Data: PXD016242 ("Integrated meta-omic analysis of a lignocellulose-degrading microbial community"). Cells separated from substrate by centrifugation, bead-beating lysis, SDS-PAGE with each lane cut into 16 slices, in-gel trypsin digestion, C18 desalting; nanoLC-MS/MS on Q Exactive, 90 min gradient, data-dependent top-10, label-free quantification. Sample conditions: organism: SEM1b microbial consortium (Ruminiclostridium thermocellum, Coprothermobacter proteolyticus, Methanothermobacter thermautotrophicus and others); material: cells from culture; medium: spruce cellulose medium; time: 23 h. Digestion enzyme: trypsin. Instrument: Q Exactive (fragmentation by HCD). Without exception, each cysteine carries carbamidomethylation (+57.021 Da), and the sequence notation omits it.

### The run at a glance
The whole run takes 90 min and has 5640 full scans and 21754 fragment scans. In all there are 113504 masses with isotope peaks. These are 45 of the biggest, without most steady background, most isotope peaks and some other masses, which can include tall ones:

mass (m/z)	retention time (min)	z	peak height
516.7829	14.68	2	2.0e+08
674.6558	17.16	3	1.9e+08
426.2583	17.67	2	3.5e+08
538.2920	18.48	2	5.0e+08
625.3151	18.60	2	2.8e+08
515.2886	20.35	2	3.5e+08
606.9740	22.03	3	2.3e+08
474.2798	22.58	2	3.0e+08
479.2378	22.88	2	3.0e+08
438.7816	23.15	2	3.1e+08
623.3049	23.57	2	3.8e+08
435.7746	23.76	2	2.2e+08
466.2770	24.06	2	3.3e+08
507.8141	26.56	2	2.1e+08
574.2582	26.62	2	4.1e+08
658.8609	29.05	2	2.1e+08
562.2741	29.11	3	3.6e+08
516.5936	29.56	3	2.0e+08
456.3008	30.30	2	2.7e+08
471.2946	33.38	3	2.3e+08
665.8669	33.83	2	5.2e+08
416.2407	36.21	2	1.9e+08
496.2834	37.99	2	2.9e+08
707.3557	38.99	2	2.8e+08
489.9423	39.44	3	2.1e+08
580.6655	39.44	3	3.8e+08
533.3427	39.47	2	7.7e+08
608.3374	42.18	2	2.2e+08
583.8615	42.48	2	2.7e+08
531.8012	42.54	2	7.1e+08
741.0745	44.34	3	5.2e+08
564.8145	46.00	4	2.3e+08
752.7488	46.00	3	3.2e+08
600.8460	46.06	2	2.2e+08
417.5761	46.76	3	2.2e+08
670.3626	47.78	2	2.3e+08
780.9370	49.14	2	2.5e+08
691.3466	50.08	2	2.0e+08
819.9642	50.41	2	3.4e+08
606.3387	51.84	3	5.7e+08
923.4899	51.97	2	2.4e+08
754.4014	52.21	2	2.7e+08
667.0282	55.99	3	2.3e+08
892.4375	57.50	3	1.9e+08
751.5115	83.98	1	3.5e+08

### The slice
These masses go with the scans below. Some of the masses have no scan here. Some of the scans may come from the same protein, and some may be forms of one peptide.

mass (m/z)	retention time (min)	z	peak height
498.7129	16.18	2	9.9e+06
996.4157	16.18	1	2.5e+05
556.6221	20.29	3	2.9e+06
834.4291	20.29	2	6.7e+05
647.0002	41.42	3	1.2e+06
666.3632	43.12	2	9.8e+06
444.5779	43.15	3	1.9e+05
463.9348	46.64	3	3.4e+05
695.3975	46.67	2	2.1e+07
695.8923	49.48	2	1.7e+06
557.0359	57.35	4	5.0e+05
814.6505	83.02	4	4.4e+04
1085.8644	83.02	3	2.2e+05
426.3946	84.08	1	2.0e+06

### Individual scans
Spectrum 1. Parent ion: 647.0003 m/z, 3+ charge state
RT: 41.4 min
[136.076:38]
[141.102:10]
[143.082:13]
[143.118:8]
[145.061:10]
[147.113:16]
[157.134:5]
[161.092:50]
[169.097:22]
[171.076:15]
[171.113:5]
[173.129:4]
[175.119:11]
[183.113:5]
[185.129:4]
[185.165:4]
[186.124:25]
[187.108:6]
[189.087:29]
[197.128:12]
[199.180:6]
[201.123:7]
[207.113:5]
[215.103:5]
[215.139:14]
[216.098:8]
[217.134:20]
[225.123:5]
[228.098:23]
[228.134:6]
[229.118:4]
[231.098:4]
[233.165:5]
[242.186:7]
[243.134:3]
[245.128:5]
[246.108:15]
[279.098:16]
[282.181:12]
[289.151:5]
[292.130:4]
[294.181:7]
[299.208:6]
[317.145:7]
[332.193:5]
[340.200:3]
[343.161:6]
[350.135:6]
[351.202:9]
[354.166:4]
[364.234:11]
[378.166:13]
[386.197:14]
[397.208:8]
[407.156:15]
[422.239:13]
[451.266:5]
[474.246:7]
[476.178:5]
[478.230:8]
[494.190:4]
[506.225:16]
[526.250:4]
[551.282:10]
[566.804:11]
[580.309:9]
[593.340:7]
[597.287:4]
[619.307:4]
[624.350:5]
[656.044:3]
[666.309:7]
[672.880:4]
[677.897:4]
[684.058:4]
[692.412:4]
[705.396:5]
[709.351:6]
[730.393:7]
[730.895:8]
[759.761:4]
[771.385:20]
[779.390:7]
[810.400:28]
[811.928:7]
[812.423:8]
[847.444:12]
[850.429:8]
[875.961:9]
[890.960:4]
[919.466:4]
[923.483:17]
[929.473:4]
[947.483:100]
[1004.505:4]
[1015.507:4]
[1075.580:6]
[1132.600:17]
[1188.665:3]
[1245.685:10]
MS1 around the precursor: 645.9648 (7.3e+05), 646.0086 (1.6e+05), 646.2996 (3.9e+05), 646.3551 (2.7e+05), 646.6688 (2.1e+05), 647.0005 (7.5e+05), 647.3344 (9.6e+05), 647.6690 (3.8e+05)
Call: LLHPYM(+15.99)PFITEEIYR selected as M+1 [high, 99%]
Protein: Valine--tRNA ligase (valS, A3DC83, Acetivibrio thermocellus)
Assigned peaks: 136.08 (imm. Y); 810.40 (y6); 771.39 (b6); 923.48 (y7); 386.20 (b6^2); 364.23 (b3); 175.12 (y1); 580.31 (y4); 850.43 (b7-H2O); 709.35 (y5); 199.18 (a2); 451.27 (y3); 624.35 (b5); 1015.51 (b8)

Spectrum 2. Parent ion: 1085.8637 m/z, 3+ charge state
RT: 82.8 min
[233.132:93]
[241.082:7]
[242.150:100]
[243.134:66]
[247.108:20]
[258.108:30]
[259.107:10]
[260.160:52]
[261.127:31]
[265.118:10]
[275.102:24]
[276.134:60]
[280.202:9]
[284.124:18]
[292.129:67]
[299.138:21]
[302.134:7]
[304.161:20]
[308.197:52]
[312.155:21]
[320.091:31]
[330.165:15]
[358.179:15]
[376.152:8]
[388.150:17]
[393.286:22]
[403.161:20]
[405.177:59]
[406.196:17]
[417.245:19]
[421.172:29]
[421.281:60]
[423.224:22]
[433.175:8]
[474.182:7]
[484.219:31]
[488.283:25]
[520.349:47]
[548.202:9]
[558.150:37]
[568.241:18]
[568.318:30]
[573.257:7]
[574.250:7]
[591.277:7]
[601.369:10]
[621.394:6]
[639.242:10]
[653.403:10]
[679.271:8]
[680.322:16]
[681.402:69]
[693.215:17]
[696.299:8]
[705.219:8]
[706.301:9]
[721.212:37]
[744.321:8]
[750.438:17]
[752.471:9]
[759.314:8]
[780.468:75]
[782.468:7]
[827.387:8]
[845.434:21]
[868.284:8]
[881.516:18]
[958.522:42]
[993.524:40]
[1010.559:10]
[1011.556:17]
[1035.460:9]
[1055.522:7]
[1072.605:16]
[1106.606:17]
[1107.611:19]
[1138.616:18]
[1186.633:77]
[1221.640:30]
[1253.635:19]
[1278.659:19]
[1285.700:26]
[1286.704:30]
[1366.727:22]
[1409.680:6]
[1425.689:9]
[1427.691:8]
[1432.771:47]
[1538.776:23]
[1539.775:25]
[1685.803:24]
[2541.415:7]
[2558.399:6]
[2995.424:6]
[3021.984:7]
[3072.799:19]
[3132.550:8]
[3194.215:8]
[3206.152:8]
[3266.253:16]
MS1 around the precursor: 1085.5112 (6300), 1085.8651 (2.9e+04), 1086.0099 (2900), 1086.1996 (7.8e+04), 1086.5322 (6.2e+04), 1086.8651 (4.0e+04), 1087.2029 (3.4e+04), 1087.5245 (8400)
Call: M(+15.99)LPPLIVTEQDIDGM(+15.99)IDTLDSVFQEYQI [high, 99%]
Protein: Acetylornithine aminotransferase (argD, A3DGK8, Acetivibrio thermocellus)
Assigned peaks: 242.15 (y2-H2O); 233.13 (a2); 780.47 (b7); 681.40 (b6); 243.13 (y2-NH3); 421.28 (int(LPPL)); 405.18 (int(FQE)); 308.20 (int(LPP)); 260.16 (y2); 520.35 (int(PPLIV)); 320.09 (int(DGM(+15.99))); 261.13 (b2); 568.32 (b5); 421.17 (int(QEY)); 1539.78 (b14+i); 1685.80 (b15); 1538.78 (b14); 1366.73 (b12); 423.22 (y3); 312.16 (int(VTE-H2O)); 403.16 (int(QEY-H2O)); 1253.64 (b11); 881.52 (b8); 568.24 (int(FQEY)); 1138.62 (b10); 284.12 (int(DSV-H2O)); 406.20 (y3-NH3); 680.32 (y5); 330.17 (int(VTE)); 358.18 (b3); 653.40 (a6); 1010.56 (b9); 752.47 (a7); 827.39 (y6); 433.18 (int(IDGM(+15.99))); 376.15 (int(M(+15.99)ID)); 474.18 (int(TEQD)); 302.13 (int(DSV)); 621.39 (int(PPLIVT)); 2995.42 (y26)

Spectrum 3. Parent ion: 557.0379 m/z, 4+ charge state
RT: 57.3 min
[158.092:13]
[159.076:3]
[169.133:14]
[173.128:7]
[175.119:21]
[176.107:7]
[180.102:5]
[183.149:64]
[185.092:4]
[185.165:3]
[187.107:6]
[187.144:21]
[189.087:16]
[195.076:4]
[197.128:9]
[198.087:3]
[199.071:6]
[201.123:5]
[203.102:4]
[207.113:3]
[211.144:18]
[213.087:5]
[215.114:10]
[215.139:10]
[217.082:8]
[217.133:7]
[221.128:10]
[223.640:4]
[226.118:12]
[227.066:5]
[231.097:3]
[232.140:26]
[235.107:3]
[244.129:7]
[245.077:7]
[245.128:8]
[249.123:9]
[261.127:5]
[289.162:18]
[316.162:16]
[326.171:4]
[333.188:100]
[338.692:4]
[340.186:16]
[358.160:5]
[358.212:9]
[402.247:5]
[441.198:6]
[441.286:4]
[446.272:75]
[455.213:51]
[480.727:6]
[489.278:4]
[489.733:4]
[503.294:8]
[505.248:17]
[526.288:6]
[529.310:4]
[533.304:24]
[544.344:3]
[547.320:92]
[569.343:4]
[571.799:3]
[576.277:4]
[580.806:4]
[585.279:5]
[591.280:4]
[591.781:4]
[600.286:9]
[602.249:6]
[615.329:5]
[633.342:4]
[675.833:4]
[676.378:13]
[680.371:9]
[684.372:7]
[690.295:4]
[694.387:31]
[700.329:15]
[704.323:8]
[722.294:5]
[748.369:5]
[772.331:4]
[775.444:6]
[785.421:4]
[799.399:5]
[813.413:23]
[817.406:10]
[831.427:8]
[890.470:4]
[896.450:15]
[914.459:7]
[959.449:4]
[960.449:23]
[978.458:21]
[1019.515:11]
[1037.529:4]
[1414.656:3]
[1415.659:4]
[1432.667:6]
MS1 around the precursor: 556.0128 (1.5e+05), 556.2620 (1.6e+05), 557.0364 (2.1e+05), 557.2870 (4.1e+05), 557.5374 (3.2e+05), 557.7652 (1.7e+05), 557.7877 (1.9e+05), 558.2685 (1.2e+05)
Call: unassigned

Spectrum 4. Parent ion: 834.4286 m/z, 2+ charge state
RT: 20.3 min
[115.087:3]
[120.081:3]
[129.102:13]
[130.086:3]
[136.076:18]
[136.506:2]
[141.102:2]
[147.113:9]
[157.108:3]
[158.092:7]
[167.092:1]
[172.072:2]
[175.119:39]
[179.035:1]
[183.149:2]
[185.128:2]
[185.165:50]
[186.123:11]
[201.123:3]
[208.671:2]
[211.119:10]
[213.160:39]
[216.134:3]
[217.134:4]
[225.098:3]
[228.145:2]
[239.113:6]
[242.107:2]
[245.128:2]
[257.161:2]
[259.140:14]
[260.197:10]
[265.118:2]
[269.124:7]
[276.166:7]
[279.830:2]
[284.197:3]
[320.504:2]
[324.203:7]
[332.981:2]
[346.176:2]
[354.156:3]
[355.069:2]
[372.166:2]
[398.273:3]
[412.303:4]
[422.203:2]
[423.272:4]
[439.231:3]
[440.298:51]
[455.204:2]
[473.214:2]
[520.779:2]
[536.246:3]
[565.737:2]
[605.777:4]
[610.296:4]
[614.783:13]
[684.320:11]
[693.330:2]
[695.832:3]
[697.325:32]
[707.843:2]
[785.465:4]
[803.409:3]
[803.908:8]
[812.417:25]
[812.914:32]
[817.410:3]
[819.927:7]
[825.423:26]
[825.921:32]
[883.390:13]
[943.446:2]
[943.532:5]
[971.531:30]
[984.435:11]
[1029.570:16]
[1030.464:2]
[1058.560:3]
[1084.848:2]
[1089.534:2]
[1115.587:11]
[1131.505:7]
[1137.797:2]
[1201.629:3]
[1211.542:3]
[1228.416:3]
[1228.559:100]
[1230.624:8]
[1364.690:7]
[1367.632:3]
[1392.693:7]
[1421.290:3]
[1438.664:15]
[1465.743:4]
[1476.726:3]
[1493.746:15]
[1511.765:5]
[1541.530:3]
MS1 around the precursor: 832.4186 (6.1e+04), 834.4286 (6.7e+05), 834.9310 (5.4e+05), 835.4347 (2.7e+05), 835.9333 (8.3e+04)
Call: VIARPFTGESGNYTR [high, 99%]
Protein: Phosphopentomutase (deoB, L7VUR1, Thermoclostridium stercorarium)
Assigned peaks: 1228.56 (y11); 440.30 (b4); 185.17 (a2); 175.12 (y1); 213.16 (b2); 825.92 (precursor-NH3^2); 697.33 (y6); 971.53 (b9); 825.42 (precursor-H2O^2); 136.08 (imm. Y); 1438.66 (y13-NH3); 1493.75 (b14); 259.14 (y2-NH3); 614.78 (y11^2); 883.39 (y8); 684.32 (y12-NH3^2); 984.44 (y9); 1115.59 (b11); 1364.69 (a13); 276.17 (y2); 158.09 (y1-NH3); 1392.69 (b13); 1131.51 (y10); 943.53 (a9); 605.78 (y11-H2O^2); 785.47 (b7); 610.30 (y5); 217.13 (int(PF-CO)); 423.27 (b4-NH3); 1465.74 (a14); 412.30 (a4); 1367.63 (y12-NH3); 536.25 (y4-NH3); 120.08 (imm. F); 1211.54 (y11-NH3); 439.23 (y3); 157.11 (y1-H2O); 284.20 (b3); 1058.56 (b10); 245.13 (int(PF)); 422.20 (y3-NH3); 346.18 (int(PFT)); 520.78 (b10-H2O^2); 185.13 (int(IA)); 172.07 (int(GN)); 228.15 (int(AR)); 265.12 (int(YT))

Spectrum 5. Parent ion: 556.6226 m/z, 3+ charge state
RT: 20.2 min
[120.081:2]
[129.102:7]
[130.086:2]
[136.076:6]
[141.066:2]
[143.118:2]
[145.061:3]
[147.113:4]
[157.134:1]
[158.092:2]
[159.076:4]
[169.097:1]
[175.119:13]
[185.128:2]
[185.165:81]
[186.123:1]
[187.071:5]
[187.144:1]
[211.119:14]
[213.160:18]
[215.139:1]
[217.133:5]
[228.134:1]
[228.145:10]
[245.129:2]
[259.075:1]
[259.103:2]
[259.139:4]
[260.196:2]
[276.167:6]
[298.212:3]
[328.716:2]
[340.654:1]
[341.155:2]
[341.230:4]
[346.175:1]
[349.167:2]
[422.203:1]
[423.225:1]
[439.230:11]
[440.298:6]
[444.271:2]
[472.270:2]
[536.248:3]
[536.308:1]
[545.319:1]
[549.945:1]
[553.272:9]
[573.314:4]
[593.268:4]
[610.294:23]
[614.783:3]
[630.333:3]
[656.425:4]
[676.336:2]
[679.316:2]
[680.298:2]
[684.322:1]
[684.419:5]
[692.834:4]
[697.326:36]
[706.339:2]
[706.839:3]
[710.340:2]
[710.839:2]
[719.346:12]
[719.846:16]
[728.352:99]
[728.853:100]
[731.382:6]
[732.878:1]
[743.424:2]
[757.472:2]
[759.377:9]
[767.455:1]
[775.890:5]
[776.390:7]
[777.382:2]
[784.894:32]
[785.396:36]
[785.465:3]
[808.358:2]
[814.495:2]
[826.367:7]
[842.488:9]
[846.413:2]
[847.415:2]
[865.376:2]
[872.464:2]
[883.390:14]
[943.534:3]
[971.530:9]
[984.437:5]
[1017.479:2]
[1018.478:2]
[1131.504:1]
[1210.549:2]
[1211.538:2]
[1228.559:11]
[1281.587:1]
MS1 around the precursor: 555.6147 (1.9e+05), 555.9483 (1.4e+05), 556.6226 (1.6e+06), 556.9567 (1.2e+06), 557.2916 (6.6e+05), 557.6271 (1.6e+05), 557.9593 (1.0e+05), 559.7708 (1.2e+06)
The same neutral mass as scan 4, in a different charge state and at about the same time. Shared peaks include that scan's y3, y5, y6, y8, y9, y10, y11 and y11^2.
Call: VIARPFTGESGNYTR [high, 99%]
Protein: Phosphopentomutase (deoB, L7VUR1, Thermoclostridium stercorarium)
Assigned peaks: 728.85 (y13^2+i); 728.35 (y13^2); 185.17 (a2); 697.33 (y6); 785.40 (y14^2+i); 784.89 (y14^2); 610.29 (y5); 213.16 (b2); 719.85 (y13-NH3^2); 883.39 (y8); 175.12 (y1); 719.35 (y13-H2O^2); 1228.56 (y11); 439.23 (y3); 228.15 (int(AR)); 842.49 (b8); 553.27 (y4); 971.53 (b9); 776.39 (y14-H2O^2+i); 826.37 (y7); 136.08 (imm. Y); 276.17 (y2); 440.30 (b4); 217.13 (int(PF-CO)); 684.42 (b6); 775.89 (y14-H2O^2); 984.44 (y9); 187.07 (int(GE)); 159.08 (int(TG)); 656.43 (a6); 692.83 (y12^2); 593.27 (y5-NH3); 259.14 (y2-NH3); 341.23 (int(IAR)); 785.47 (b7); 943.53 (a9); 145.06 (int(SG)); 536.25 (y4-NH3); 614.78 (y11^2); 757.47 (a7); 120.08 (imm. F); 680.30 (y6-NH3); 472.27 (int(ARPF)); 865.38 (y8-H2O); 245.13 (int(PF)); 1211.54 (y11-NH3); 158.09 (y1-NH3); 141.07 (int(TG-H2O)); 259.10 (int(SGN)); 808.36 (y7-H2O); 1210.55 (y11-H2O); 185.13 (int(IA)); 349.17 (y6^2); 679.32 (y6-H2O); 814.50 (a8); 157.13 (int(IA-CO)); 422.20 (y3-NH3); 684.32 (y12-NH3^2); 767.46 (b7-H2O); 340.65 (y6-NH3^2); 1131.50 (y10); 346.18 (int(PFT))

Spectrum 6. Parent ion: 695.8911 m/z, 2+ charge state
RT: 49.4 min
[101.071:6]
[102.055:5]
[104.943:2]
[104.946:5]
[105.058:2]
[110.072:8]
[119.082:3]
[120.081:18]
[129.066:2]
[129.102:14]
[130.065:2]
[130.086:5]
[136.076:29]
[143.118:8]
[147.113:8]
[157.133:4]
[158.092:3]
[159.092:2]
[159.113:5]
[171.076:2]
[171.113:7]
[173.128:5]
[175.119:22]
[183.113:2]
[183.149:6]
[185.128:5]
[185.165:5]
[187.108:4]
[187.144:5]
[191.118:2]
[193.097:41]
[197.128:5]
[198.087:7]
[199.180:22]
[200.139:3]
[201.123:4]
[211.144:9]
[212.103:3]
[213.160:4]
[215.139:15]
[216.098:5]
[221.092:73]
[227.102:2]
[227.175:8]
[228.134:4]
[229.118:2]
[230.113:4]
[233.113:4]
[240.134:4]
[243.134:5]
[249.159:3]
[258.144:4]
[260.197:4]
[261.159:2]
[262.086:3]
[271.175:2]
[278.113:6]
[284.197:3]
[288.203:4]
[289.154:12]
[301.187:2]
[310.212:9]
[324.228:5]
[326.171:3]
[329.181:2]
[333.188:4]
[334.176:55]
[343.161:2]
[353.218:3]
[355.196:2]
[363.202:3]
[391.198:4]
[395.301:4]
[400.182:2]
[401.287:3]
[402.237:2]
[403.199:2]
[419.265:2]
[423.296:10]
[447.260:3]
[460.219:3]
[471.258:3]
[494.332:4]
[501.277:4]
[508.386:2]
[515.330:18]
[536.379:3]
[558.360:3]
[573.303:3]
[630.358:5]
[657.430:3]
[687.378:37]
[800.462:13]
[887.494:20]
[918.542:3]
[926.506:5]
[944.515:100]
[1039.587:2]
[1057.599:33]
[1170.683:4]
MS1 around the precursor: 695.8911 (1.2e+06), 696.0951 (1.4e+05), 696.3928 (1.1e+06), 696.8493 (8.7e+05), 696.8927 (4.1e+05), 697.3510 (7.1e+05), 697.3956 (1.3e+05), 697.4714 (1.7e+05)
Call: GYLIGSIGN(+0.98)NILR [high, 98%]
Protein: Acetylornithine aminotransferase (argD, A3DGK8, Acetivibrio thermocellus)
Assigned peaks: 944.52 (y9); 221.09 (b2); 334.18 (b3); 193.10 (a2); 687.38 (y6); 1057.60 (y10); 136.08 (imm. Y); 199.18 (int(LI-CO)); 175.12 (y1); 887.49 (y8); 515.33 (y4); 800.46 (y7); 143.12 (int(IG-CO)); 227.18 (int(LI)); 171.11 (int(IG)); 926.51 (y9-H2O); 173.13 (int(SI-CO)); 630.36 (y5); 240.13 (int(IGS-H2O)); 201.12 (int(SI)); 288.20 (y2); 258.14 (int(IGS)); 1170.68 (y11); 228.13 (int(NI)); 158.09 (y1-NH3); 401.29 (y3); 200.14 (int(NI-CO)); 284.20 (int(LIG)); 447.26 (b4); 573.30 (b6-H2O); 183.11 (int(SI-H2O)); 1039.59 (y10-H2O); 271.18 (y2-NH3); 419.27 (a4); 400.18 (int(IGN(+0.98)N)); 343.16 (int(N(+0.98)NI))

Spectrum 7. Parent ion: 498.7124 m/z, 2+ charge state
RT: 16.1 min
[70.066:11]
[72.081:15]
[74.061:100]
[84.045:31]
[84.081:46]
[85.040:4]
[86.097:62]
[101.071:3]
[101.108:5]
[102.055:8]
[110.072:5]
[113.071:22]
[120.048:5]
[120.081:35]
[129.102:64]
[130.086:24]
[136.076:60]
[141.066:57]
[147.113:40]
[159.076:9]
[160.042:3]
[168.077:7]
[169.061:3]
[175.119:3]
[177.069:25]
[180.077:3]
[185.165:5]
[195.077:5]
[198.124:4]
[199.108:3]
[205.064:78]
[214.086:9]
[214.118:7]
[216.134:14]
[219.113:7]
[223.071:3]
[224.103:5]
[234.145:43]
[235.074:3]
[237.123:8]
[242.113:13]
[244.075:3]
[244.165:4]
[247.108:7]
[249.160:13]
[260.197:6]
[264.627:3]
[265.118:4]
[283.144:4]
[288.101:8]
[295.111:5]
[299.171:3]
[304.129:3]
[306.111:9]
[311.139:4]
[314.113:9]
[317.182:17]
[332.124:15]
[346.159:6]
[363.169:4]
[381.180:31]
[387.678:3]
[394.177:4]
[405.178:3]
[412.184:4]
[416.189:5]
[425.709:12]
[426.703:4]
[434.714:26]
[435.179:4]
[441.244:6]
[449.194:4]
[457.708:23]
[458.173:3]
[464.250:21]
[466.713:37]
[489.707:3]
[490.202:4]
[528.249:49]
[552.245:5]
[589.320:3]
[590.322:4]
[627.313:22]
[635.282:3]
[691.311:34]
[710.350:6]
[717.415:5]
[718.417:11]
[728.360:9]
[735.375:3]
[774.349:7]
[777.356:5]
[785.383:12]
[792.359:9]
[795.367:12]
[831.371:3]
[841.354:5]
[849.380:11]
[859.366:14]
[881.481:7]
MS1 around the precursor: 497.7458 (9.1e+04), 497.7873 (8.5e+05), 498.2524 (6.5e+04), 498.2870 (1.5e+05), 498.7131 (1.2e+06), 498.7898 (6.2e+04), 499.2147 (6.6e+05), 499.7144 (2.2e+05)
Call: M(+15.99)GTYFM(+15.99)SK [high, 99%]
Protein: Acetylornithine aminotransferase (argD, A3DGK8, Acetivibrio thermocellus)
Assigned peaks: 74.06 (imm. T); 205.06 (b2); 129.10 (y1-H2O); 136.08 (imm. Y); 141.07 (b2-CH4SO); 528.25 (y4); 84.08 (imm. K-NH3); 234.15 (y2); 147.11 (y1); 466.71 (precursor-CH4SO^2); 120.08 (imm. F); 691.31 (y5); 381.18 (y3); 177.07 (a2); 130.09 (y1-NH3); 627.31 (y5-CH4SO); 464.25 (y4-CH4SO); 317.18 (y3-CH4SO); 216.13 (y2-H2O); 242.11 (b3-CH4SO); 785.38 (y7-CH4SO); 849.38 (y7); 728.36 (y6-CH4SO); 306.11 (b3); 792.36 (y6); 288.10 (b3-H2O); 774.35 (y6-H2O); 346.16 (y5^2); 552.25 (b5-CH4SO); 101.11 (imm. K); 416.19 (y7-H2O^2); 120.05 (a1); 394.18 (int(TYF-H2O)); 412.18 (int(TYF)); 363.17 (y3-H2O); 490.20 (precursor-NH3^2); 405.18 (b4-CH4SO); 831.37 (y7-H2O); 489.71 (precursor-H2O^2); 458.17 (int(YFM(+15.99))); 387.68 (y6-H2O^2); 264.63 (y4^2)

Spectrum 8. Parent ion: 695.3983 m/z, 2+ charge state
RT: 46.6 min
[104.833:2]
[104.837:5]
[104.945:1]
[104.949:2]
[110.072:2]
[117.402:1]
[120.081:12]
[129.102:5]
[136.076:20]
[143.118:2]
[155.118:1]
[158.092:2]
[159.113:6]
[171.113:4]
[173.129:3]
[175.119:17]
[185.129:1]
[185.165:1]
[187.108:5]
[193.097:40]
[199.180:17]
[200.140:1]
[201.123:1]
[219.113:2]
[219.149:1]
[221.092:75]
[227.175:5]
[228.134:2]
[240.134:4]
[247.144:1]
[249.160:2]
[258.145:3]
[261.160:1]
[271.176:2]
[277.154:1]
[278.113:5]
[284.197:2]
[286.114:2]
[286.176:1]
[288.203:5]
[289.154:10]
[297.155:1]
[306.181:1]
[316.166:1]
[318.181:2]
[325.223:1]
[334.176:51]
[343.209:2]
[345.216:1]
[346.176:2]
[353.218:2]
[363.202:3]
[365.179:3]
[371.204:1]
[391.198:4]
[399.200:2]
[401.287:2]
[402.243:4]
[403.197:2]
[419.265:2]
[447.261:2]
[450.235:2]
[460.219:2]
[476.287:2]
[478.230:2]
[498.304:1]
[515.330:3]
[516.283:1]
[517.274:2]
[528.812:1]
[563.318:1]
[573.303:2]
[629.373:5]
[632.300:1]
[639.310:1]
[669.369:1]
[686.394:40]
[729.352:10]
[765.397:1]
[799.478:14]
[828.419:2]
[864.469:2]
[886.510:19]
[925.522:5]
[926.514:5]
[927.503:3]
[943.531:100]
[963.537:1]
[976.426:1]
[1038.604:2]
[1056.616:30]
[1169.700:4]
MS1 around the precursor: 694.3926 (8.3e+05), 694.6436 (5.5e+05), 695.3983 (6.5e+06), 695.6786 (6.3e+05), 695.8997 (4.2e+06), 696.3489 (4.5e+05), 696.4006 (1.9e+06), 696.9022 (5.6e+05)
Compared with scan 6, the neutral mass is about 0.99 Da lighter. Shared peaks include scan 6's b2, b3, b4, y1, y2, y3 and y4. Moved by the same mass: that scan's y5 to 629.37, y6 to 686.39, y7 to 799.48, y8 to 886.51, y9 to 943.53.
Call: GYLIGSIGNNILR [high, 99%]
Protein: Acetylornithine aminotransferase (argD, A3DGK8, Acetivibrio thermocellus)
Assigned peaks: 943.53 (y9); 221.09 (b2); 334.18 (b3); 193.10 (a2); 686.39 (y6); 1056.62 (y10); 136.08 (imm. Y); 886.51 (y8); 175.12 (y1); 199.18 (int(LI-CO)); 799.48 (y7); 629.37 (y5); 288.20 (y2); 227.18 (int(LI)); 926.51 (y9-NH3); 925.52 (y9-H2O); 240.13 (int(IGS-H2O)); 171.11 (int(IG)); 1169.70 (y11); 258.15 (int(IGS)); 515.33 (y4); 173.13 (int(SI-CO)); 228.13 (int(NI)); 573.30 (b6-H2O); 286.11 (int(GNN)); 419.27 (a4); 249.16 (int(YL-CO)); 447.26 (b4); 271.18 (y2-NH3); 1038.60 (y10-H2O); 401.29 (y3); 158.09 (y1-NH3); 143.12 (int(IG-CO)); 284.20 (int(LIG)); 399.20 (int(IGNN)); 277.15 (int(YL)); 669.37 (y6-NH3); 498.30 (y4-NH3); 306.18 (a3); 316.17 (b3-H2O); 201.12 (int(SI)); 200.14 (int(NI-CO)); 528.81 (y10^2)

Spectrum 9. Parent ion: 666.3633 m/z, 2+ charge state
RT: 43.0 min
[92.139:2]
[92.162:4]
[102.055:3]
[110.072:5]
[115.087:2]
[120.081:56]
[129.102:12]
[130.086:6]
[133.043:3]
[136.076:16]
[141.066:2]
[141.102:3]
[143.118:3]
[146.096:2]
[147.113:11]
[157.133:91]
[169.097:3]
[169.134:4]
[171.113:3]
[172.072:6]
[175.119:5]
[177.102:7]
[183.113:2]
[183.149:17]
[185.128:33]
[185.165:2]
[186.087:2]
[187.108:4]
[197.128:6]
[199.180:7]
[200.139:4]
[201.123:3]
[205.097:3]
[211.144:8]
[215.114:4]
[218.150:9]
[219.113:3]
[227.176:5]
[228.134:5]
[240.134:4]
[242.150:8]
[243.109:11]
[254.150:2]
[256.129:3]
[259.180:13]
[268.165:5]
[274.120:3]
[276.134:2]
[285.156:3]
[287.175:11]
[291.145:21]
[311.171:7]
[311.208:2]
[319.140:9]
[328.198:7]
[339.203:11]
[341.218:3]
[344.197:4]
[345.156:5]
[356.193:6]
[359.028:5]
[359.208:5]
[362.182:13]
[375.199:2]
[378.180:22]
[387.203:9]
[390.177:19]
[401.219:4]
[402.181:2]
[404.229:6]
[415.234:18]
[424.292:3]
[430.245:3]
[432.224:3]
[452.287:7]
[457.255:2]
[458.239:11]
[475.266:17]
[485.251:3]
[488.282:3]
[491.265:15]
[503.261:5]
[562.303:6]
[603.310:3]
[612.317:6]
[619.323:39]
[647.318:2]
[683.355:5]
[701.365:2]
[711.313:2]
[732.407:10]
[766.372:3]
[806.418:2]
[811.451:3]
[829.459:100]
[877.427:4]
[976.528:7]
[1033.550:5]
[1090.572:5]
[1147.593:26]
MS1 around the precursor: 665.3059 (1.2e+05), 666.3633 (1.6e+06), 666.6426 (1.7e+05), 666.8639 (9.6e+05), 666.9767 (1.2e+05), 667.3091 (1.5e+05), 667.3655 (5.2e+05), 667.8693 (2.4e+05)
Call: ALGGGFPIGALCAK [high, 99%]
Protein: Acetylornithine aminotransferase (argD, A3DGK8, Acetivibrio thermocellus)
Assigned peaks: 829.46 (y8); 157.13 (a2); 120.08 (imm. F); 619.32 (y6); 185.13 (b2); 1147.59 (y12); 378.18 (y3); 415.23 (y8^2); 475.27 (a6); 183.15 (int(PI-CO)); 491.27 (y4); 129.10 (y1-H2O); 339.20 (int(PIGA)); 147.11 (y1); 732.41 (y7); 319.14 (int(GGGF)); 218.15 (y2); 242.15 (b3); 211.14 (int(PI)); 328.20 (a5); 976.53 (y9); 177.10 (int(GF-CO)); 452.29 (int(PIGAL)); 612.32 (int(PIGALC)); 356.19 (b5); 172.07 (int(GGG)); 130.09 (y1-NH3); 562.30 (y5); 268.17 (int(PIG)); 345.16 (int(ALC)); 1033.55 (y10); 1090.57 (y11); 503.26 (b6); 228.13 (int(LGG)); 200.14 (y2-H2O); 201.12 (y2-NH3); 274.12 (int(LC)); 485.25 (b6-H2O); 171.11 (int(LG)); 143.12 (int(LG-CO)); 205.10 (int(GF)); 133.04 (imm. C(cam)); 285.16 (int(LGGG)); 402.18 (int(GALC))

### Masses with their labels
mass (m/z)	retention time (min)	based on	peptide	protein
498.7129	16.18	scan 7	M(+15.99)GTYFM(+15.99)SK	argD
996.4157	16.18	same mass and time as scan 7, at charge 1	M(+15.99)GTYFM(+15.99)SK	argD
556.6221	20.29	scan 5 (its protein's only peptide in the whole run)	VIARPFTGESGNYTR	deoB (rests on one peptide)
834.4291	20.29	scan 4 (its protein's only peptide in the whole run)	VIARPFTGESGNYTR	deoB (rests on one peptide)
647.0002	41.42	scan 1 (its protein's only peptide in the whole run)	LLHPYM(+15.99)PFITEEIYR selected as M+1	valS (rests on one peptide)
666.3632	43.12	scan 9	ALGGGFPIGALCAK	argD
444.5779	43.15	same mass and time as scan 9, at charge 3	ALGGGFPIGALCAK	argD
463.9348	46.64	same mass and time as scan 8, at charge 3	GYLIGSIGNNILR	argD
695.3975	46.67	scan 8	GYLIGSIGNNILR	argD
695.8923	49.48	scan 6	GYLIGSIGN(+0.98)NILR	argD
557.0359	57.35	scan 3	no label	-
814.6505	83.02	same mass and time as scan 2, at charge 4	M(+15.99)LPPLIVTEQDIDGM(+15.99)IDTLDSVFQEYQI	argD
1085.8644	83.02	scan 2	M(+15.99)LPPLIVTEQDIDGM(+15.99)IDTLDSVFQEYQI	argD
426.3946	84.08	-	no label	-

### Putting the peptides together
- Scans 2, 6, 7, 8 and 9: 4 peptides of Acetylornithine aminotransferase (argD, A3DGK8, Acetivibrio thermocellus). These scans cover residues 254-267, 312-319 and 360-400 of its 400 residues.